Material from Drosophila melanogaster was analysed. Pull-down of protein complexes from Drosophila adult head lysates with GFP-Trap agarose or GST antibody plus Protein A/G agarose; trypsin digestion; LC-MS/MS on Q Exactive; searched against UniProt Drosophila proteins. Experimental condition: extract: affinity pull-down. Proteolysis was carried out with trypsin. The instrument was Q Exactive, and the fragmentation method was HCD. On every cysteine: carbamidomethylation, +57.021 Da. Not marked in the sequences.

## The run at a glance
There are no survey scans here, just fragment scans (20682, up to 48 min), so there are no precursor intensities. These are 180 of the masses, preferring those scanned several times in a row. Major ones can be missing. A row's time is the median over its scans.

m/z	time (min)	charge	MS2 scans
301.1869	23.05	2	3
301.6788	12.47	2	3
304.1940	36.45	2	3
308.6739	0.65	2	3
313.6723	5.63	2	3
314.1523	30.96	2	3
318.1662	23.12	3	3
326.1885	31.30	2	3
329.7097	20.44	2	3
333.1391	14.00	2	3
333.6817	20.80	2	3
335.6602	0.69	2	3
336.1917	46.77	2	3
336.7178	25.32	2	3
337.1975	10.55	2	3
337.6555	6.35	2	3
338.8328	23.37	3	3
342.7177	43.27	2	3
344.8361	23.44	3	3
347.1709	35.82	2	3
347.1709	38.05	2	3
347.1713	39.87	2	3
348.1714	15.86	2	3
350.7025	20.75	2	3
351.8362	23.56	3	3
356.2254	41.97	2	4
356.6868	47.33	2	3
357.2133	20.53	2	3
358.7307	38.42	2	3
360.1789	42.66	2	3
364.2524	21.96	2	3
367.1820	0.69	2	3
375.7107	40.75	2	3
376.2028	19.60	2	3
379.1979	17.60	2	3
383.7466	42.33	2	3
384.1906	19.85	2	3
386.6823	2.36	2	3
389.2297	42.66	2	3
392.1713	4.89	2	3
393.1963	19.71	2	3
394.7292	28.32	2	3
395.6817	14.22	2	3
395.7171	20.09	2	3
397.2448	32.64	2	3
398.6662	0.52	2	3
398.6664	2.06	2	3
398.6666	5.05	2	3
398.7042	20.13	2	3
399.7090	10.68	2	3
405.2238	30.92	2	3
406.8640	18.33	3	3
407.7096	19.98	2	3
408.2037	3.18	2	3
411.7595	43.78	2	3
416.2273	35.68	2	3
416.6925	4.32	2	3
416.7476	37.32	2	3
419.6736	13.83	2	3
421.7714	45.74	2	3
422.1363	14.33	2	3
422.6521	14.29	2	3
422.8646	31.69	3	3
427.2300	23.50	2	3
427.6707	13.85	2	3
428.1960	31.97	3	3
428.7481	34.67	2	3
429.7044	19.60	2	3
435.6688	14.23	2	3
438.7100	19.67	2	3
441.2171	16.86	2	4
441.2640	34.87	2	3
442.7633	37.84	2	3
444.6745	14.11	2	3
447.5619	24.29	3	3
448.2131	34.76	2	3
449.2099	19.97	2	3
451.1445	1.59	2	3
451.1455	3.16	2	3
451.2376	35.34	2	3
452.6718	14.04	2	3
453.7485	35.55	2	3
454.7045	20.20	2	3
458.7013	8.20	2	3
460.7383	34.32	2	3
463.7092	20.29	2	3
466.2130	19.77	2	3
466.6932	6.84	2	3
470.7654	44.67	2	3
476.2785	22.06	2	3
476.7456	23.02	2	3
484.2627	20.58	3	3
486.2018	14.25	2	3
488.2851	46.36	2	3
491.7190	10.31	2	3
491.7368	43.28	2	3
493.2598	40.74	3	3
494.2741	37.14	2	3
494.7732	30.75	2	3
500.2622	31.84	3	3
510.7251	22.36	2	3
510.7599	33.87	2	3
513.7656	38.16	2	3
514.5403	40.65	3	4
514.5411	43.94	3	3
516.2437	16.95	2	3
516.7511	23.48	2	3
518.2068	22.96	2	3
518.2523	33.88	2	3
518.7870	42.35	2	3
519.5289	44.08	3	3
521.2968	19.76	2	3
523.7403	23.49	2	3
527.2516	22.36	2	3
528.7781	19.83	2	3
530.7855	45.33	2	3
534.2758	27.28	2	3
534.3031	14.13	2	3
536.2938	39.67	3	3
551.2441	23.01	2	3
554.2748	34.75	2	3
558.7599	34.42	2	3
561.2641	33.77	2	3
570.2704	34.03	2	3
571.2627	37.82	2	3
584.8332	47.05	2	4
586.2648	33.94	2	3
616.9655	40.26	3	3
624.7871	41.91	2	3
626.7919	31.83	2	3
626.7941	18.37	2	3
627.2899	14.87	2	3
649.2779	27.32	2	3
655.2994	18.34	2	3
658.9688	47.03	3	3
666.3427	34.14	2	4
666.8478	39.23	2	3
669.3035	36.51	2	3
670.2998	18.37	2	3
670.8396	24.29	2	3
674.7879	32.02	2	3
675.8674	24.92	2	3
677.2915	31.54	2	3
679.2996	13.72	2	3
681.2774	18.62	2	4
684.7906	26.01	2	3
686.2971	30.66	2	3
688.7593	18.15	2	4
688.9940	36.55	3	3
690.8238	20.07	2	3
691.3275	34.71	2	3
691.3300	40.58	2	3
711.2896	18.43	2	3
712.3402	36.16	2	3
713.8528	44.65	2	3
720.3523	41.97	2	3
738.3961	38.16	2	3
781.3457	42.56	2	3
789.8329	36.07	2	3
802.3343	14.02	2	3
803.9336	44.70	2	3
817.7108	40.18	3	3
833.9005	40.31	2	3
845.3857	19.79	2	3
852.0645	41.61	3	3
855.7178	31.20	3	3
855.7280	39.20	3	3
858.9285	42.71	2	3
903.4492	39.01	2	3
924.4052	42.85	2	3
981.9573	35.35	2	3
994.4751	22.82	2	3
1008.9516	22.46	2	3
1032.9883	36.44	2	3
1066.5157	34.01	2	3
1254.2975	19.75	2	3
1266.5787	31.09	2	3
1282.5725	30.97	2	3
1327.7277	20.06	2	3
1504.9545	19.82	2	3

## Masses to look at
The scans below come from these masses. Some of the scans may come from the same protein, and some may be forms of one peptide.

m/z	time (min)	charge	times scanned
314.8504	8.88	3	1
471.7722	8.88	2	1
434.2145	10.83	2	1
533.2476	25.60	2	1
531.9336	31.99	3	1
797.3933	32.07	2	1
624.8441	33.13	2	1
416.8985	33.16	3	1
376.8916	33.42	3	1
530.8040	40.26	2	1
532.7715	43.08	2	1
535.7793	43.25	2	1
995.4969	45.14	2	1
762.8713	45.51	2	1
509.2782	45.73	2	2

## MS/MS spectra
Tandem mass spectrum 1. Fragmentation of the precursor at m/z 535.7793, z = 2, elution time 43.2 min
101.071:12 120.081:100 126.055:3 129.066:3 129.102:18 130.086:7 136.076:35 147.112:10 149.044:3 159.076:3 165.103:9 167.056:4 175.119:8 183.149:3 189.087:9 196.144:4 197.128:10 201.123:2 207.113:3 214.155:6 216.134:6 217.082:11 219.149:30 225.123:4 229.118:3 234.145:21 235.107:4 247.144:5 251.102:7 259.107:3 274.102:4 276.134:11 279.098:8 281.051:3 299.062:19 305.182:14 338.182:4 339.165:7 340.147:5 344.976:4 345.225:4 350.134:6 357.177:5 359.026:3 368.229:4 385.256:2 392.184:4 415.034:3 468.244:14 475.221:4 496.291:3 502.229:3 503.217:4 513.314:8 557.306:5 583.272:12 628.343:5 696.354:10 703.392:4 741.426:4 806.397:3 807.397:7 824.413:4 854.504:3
Labelled peaks:
101.071 → imm. Q
120.081 → imm. F
129.102 → y1-18
130.086 → y1-17
136.076 → imm. Y
147.112 → y1
159.076 → internal AS
201.123 → internal ID-28
207.113 → internal YA-28
216.134 → y2-18
219.149 → a2
229.118 → internal ID
234.145 → y2
235.107 → internal YA
247.144 → b2
251.102 → internal DY-28
276.134 → internal FQ
279.098 → internal DY
305.182 → y3
350.134 → internal DYA
357.177 → internal QID
468.244 → y4
583.272 → y5
696.354 → y6
806.397 → y7-18
824.413 → y7
Likeliest peptide: VFQIDYASK, 99%
From: Proteasome subunit alpha type-3 (Prosalpha7, Q9V5C6)
Another precursor seems to contribute: SELLDQPLR/2 at m/z 535.80, with y1 175.119, b2 217.082, y3 385.256, y4 513.314, y5 628.343, y6 741.426, y7 854.504

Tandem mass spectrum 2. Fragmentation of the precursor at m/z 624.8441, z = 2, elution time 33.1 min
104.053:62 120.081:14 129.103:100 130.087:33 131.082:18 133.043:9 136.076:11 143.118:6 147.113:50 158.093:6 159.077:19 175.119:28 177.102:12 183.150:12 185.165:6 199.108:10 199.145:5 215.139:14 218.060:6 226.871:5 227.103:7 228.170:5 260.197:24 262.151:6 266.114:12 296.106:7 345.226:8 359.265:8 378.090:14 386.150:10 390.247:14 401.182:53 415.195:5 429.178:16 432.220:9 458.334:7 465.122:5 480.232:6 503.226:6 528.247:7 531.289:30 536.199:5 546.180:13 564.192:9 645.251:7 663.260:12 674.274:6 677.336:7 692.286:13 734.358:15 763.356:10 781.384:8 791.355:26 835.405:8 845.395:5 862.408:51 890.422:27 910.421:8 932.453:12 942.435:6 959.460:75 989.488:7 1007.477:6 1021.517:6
Labelled peaks:
129.103 → y1-18
130.087 → y1-17
133.043 → imm. C(cam)
147.113 → y1
228.170 → b2
260.197 → y2
359.265 → y3
378.090 → internal CGC
458.334 → y4
465.122 → internal CGCS
674.274 → b6-18
692.286 → b6
763.356 → a7
791.355 → b7
890.422 → b8
989.488 → b9
1021.517 → y9
Likeliest peptide: KVCGCSVVVIK, 99%
From: Small ribosomal subunit protein eS12 (RpS12, P80455)

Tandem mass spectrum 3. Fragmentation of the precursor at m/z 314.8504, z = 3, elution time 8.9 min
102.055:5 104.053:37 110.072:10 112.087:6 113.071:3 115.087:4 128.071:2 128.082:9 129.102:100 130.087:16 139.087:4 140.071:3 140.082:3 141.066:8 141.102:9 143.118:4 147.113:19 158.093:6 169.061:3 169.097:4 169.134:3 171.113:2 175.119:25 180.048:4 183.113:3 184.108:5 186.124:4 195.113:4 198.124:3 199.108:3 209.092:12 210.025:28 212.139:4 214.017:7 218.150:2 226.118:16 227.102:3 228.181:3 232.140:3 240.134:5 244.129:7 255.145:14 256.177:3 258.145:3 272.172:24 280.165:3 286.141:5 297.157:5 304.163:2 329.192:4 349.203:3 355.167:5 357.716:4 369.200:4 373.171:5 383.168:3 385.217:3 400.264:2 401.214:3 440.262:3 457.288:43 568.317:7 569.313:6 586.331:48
Labelled peaks:
102.055 → imm. E
112.087 → imm. R-17
158.093 → y1-17
175.119 → y1
255.145 → y2-17
272.172 → y2
349.203 → y6-17^2+
357.716 → y6^2+
373.171 → internal DKE
400.264 → y3
440.262 → y4-17
457.288 → y4
568.317 → y5-18
586.331 → y5
Likeliest peptide: IDKEGKPR, 99%
From: Small ribosomal subunit protein eS12 (RpS12, P80455)

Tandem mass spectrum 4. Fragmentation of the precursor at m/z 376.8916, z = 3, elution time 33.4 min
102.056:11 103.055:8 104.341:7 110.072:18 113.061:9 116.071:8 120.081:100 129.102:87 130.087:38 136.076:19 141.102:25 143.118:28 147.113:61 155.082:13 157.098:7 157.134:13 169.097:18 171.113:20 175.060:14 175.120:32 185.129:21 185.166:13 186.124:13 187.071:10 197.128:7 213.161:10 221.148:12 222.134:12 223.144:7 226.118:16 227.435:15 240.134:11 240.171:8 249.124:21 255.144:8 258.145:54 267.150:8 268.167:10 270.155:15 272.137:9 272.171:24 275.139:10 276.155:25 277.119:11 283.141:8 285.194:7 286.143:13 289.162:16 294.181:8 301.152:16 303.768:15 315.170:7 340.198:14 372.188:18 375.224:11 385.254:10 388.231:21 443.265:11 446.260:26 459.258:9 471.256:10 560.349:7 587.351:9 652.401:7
Labelled peaks:
102.056 → imm. E
129.102 → y1-18
130.087 → y1-17
147.113 → y1
169.097 → b2-17
186.124 → b2
258.145 → y2-18
276.155 → y2
283.141 → b3-18
301.152 → b3
372.188 → b4
375.224 → y3
443.265 → a5
446.260 → y4
471.256 → b5
Likeliest peptide: GKDAVVLAVEK, 99%
From: Proteasome subunit alpha type-3 (Prosalpha7, Q9V5C6)

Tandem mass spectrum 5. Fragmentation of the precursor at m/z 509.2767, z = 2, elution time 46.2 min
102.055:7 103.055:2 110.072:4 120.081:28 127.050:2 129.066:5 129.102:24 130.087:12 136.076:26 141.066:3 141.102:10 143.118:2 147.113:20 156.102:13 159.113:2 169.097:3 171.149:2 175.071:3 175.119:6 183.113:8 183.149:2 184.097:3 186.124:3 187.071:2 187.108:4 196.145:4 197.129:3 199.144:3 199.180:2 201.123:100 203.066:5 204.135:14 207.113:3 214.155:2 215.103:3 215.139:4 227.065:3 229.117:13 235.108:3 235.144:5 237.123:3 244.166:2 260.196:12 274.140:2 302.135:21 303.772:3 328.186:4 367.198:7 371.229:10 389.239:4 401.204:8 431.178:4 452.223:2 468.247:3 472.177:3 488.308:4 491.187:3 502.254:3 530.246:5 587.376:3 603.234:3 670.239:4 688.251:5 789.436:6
Labelled peaks:
102.055 → imm. E
129.102 → y1-18
130.087 → y1-17
147.113 → y1
201.123 → a2
229.117 → b2
260.196 → y2
302.135 → internal SDV
328.186 → internal VVE
371.229 → y3-18
389.239 → y3
401.204 → internal SDVV
431.178 → b4
488.308 → y4
502.254 → a5
530.246 → b5
587.376 → y5
789.436 → y7
Likeliest peptide: DISDVVEIK, 99%
From: GEO12024p1 (Dmel\CG15019, Q9VZC8)

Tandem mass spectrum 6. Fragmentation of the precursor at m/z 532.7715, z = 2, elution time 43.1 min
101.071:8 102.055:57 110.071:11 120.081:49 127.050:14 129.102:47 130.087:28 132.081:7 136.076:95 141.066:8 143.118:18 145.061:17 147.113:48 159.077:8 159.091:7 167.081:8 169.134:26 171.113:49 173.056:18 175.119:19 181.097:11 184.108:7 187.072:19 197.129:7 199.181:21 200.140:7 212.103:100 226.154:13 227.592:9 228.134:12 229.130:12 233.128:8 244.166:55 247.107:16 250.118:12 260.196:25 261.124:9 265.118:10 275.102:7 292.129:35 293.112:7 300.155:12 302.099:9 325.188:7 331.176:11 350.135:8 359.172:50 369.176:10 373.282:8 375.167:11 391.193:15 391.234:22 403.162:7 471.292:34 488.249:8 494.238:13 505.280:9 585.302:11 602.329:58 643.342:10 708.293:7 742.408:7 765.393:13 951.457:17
Labelled peaks:
102.055 → imm. E
120.081 → imm. F
129.102 → y1-18
130.087 → y1-17
136.076 → imm. Y
143.118 → a2
147.113 → y1
171.113 → b2
226.154 → y2-18
244.166 → y2
300.155 → b3
350.135 → internal GEY
359.172 → internal PNF
375.167 → internal YPN
391.234 → y3
488.249 → y4-17
505.280 → y4
585.302 → y5-17
602.329 → y5
765.393 → y6
951.457 → y8
Likeliest peptide: IGEYPNFPK, 99%
From: Adenine phosphoribosyltransferase (Aprt, P12426)

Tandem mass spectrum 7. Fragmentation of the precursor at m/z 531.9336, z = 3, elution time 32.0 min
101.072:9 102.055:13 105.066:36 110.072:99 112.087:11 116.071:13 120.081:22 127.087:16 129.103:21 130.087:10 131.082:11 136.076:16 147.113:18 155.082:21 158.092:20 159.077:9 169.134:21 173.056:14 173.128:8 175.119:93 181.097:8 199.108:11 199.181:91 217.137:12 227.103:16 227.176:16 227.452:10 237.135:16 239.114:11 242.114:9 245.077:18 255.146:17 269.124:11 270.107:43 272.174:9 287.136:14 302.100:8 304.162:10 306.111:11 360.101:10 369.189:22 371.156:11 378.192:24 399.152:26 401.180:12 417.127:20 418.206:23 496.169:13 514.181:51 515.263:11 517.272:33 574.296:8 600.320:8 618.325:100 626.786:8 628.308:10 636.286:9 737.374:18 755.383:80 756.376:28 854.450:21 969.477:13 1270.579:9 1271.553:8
Labelled peaks:
102.055 → imm. E
110.072 → imm. H
112.087 → imm. R-17
127.087 → internal PG-28
155.082 → internal PG
158.092 → y1-17
173.056 → internal GD
175.119 → y1
199.181 → a2
227.176 → b2
237.135 → internal VH
239.114 → internal HT
245.077 → internal DE
270.107 → internal PGD
287.136 → y2-17
302.100 → internal GDE
304.162 → y2
369.189 → y6-18^2+
378.192 → y6^2+
399.152 → internal PGDE
401.180 → y3-17
417.127 → internal GDED
418.206 → y3
514.181 → internal PGDED
517.272 → y4
600.320 → y5-18
618.325 → y5
626.786 → y11-18^2+
737.374 → y6-18
755.383 → y6
854.450 → y7
969.477 → y8
1270.579 → y11
Likeliest peptide: ILPGDEDVHTVNER, 99%
From: FI12865p (CG9515-RA, D0Z741)

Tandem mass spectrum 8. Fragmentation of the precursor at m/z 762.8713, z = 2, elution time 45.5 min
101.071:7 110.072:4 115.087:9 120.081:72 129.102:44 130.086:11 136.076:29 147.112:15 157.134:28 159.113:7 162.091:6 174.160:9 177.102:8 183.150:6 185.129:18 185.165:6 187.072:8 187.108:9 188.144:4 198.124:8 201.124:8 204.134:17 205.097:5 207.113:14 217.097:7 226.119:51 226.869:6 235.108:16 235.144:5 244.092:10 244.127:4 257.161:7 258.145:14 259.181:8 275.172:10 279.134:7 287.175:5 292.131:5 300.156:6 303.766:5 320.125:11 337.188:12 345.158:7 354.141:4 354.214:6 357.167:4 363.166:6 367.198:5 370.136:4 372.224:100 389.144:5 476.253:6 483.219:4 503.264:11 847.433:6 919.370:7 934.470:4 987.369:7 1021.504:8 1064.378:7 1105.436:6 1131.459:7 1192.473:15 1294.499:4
Labelled peaks:
101.071 → imm. Q
120.081 → imm. F
129.102 → y1-18
130.086 → y1-17
147.112 → y1
157.134 → a2
185.129 → b2
244.092 → internal ADG
257.161 → y2-18
258.145 → y2-17
275.172 → y2
292.131 → internal GFS
300.156 → b3
320.125 → internal DGF
354.214 → y3-18
372.224 → y3
503.264 → y4
847.433 → y8
934.470 → y9
1021.504 → y10
Likeliest peptide: LADGFSSGSSLMPQK, 99%
From: FI12865p (CG9515-RA, D0Z741)

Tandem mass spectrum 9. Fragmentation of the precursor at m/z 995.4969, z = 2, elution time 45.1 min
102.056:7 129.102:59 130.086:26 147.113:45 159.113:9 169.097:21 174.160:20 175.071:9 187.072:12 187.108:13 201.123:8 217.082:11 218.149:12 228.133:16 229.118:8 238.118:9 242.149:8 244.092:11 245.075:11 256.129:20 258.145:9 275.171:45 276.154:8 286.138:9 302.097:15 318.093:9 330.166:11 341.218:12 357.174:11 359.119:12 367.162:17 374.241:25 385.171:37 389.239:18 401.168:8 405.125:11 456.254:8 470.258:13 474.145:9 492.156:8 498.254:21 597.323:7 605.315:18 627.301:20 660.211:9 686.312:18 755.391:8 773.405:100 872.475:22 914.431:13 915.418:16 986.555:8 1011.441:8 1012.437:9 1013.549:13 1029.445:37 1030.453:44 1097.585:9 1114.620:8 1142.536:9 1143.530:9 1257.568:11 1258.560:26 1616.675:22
Labelled peaks: nothing assigned
Likeliest peptide: none found
Several fragments fit a peptide of similar m/z: EGLRDDLDDIDENDVGAK/2 at m/z 994.96, with y1 147.113, b2 187.072, y2 218.149, y3 275.171, y4 374.241, b4 456.254, b6 686.312, b9 1029.445, b10 1142.536

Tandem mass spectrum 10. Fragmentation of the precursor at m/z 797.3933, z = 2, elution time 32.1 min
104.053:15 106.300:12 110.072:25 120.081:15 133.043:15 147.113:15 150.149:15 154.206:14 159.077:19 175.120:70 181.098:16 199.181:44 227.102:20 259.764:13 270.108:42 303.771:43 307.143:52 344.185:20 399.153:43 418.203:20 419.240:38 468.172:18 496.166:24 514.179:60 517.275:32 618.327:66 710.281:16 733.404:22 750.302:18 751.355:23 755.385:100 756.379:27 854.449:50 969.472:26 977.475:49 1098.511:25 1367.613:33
The same neutral mass as scan 7, at another charge and at about the same time. Shared peaks include that scan's y1, y3, y4, y5, y6, y7 and y8.
Labelled peaks:
110.072 → imm. H
175.120 → y1
199.181 → a2
270.108 → internal PGD
399.153 → internal PGDE
418.203 → y3
514.179 → internal PGDED
517.275 → y4
618.327 → y5
755.385 → y6
854.449 → y7
969.472 → y8
1098.511 → y9
1367.613 → y12
Likeliest peptide: ILPGDEDVHTVNER, 99%
From: FI12865p (CG9515-RA, D0Z741)

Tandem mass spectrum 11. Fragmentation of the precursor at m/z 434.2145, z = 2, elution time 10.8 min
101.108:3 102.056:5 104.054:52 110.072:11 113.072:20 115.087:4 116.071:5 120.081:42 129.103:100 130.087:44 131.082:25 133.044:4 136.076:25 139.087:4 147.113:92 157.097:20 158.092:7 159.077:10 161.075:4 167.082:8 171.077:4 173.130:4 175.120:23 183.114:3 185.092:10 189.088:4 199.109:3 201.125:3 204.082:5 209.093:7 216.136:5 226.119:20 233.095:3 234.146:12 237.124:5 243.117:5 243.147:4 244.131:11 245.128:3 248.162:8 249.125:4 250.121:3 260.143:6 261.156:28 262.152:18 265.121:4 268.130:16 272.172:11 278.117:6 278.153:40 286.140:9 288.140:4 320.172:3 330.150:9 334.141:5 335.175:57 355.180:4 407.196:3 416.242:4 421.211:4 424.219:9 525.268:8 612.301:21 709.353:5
Labelled peaks:
101.108 → imm. K
129.103 → y1-18
130.087 → y1-17
131.082 → a2
136.076 → imm. Y
147.113 → y1
159.077 → b2
243.147 → y2-18
244.131 → y2-17
261.156 → y2
268.130 → internal TPS-18
286.140 → internal TPS
355.180 → y6^2+
407.196 → y3-17
424.219 → y3
525.268 → y4
612.301 → y5
709.353 → y6
Likeliest peptide: GTPSTYNK, 99%
From: FI12865p (CG9515-RA, D0Z741)

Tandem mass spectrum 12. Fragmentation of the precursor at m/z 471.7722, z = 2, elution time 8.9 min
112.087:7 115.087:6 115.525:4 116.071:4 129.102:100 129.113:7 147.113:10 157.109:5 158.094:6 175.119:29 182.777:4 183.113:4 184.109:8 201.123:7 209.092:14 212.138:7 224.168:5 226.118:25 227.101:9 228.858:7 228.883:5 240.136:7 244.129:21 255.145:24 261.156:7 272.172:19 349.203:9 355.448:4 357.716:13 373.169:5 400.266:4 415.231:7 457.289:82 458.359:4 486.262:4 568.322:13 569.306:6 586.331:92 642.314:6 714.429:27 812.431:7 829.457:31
The same neutral mass as scan 3, in a different charge state and at about the same time. Shared peaks include that scan's y1, y2, y3, y4, y5 and y6^2+.
Labelled peaks:
112.087 → imm. R-17
129.113 → imm. R
157.109 → y1-18
158.094 → y1-17
175.119 → y1
201.123 → a2
244.129 → internal DK
255.145 → y2-17
272.172 → y2
349.203 → y6-17^2+
357.716 → y6^2+
400.266 → y3
415.231 → y7^2+
457.289 → y4
486.262 → b4
568.322 → y5-18
569.306 → y5-17
586.331 → y5
714.429 → y6
812.431 → y7-17
829.457 → y7
Likeliest peptide: IDKEGKPR, 99%
From: Small ribosomal subunit protein eS12 (RpS12, P80455)

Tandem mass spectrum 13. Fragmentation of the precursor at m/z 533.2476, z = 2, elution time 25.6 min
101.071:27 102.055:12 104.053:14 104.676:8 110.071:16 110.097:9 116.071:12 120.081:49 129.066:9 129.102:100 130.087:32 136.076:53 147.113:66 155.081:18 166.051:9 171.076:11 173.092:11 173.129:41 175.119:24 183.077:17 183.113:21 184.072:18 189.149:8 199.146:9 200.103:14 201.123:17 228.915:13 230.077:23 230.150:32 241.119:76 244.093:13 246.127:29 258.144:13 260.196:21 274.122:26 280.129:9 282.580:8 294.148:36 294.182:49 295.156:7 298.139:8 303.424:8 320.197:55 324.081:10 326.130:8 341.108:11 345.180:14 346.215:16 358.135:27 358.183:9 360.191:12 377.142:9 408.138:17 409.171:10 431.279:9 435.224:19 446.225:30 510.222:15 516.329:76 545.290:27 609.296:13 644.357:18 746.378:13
Labelled peaks:
101.071 → imm. Q
104.053 → imm. M
129.102 → y1-18
130.087 → y1-17
147.113 → y1
230.077 → b2
230.150 → y2-64
294.148 → y2
341.108 → b3-17
358.135 → b3
409.171 → y3
446.225 → y4-64
510.222 → y4
545.290 → y5-64
609.296 → y5
644.357 → y6-64
Likeliest peptide: NDQVVTDM(ox)K, 99%
From: FI12865p (CG9515-RA, D0Z741)

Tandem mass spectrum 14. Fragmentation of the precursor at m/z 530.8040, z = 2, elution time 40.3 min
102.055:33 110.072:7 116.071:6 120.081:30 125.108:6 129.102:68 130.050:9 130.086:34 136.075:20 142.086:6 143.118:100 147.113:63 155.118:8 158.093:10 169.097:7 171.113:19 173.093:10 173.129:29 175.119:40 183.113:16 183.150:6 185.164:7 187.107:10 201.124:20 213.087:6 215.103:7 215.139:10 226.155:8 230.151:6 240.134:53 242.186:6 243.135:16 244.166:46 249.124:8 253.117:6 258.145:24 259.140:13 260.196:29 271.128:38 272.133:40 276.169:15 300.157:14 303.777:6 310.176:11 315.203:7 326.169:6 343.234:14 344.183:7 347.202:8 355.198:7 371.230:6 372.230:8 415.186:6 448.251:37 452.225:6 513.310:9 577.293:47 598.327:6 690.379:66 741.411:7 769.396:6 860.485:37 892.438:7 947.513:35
Labelled peaks:
102.055 → imm. E
158.093 → y1-17
173.129 → a2
175.119 → y1
183.113 → b2-18
201.124 → b2
230.151 → a3
240.134 → b3-18
258.145 → b3
259.140 → y2-17
276.169 → y2
326.169 → internal IET-18
343.234 → a4
344.183 → internal IET
347.202 → y3
371.230 → b4
448.251 → y4
577.293 → y5
690.379 → y6
860.485 → y8
947.513 → y9
Likeliest peptide: LSGIIETATR, 99%
From: FI12865p (CG9515-RA, D0Z741)

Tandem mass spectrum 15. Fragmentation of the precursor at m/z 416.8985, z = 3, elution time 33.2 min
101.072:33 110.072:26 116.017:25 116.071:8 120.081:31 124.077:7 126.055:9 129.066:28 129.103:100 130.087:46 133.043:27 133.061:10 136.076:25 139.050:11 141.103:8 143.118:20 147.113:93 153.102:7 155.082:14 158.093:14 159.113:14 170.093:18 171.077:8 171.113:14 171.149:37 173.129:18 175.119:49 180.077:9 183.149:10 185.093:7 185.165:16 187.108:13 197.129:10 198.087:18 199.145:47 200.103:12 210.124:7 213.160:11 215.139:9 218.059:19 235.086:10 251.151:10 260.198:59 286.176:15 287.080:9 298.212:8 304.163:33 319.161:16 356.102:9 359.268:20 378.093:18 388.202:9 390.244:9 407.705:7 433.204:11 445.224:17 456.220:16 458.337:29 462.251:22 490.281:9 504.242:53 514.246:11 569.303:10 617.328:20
Same neutral mass as scan 2, in a different charge state and at about the same time. The peaks in common include that scan's y1, y2, y3 and y4.
Labelled peaks:
129.103 → y1-18
130.087 → y1-17
133.043 → imm. C(cam)
147.113 → y1
260.198 → y2
286.176 → internal SVV
298.212 → internal VVV
359.268 → y3
378.093 → internal CGC
388.202 → b3
445.224 → b4
458.337 → y4
Likeliest peptide: KVCGCSVVVIK, 65%; else ATLENDFVVLK, 35%
From: Small ribosomal subunit protein eS12 (RpS12, P80455), if the peptide is right

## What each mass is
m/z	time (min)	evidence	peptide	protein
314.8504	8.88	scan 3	IDKEGKPR	RpS12
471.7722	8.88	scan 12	IDKEGKPR	RpS12
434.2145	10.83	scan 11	GTPSTYNK	FI12865p (D0Z741)
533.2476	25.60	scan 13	NDQVVTDM(ox)K	FI12865p (D0Z741)
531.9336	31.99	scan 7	ILPGDEDVHTVNER	FI12865p (D0Z741)
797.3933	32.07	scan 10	ILPGDEDVHTVNER	FI12865p (D0Z741)
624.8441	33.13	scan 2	KVCGCSVVVIK	RpS12
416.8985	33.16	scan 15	KVCGCSVVVIK (uncertain)	RpS12, if the peptide is right
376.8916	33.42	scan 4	GKDAVVLAVEK	Prosalpha7
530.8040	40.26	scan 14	LSGIIETATR	FI12865p (D0Z741)
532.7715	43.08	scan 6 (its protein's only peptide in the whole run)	IGEYPNFPK	Aprt (rests on one peptide)
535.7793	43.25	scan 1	VFQIDYASK	Prosalpha7
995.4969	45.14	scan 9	no label	-
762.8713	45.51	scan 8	LADGFSSGSSLMPQK	FI12865p (D0Z741)
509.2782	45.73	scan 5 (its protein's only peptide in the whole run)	DISDVVEIK	GEO12024p1 (Q9VZC8) (rests on one peptide)

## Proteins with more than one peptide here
- Scans 1 and 4: 2 peptides of Proteasome subunit alpha type-3 (Prosalpha7, Q9V5C6). These scans cover residues 21-29 and 42-52 of its 253 residues.
- Scans 2, 3 and 12: 2 peptides of Small ribosomal subunit protein eS12 (RpS12, P80455). These scans cover residues 101-119 of its 139 residues. Scan 15 may belong here too.
- Scans 7, 8, 10, 11, 13 and 14: 5 peptides of FI12865p (CG9515-RA, D0Z741). These scans cover residues 96-109, 129-137, 151-160, 288-302 and 331-338 of its 481 residues.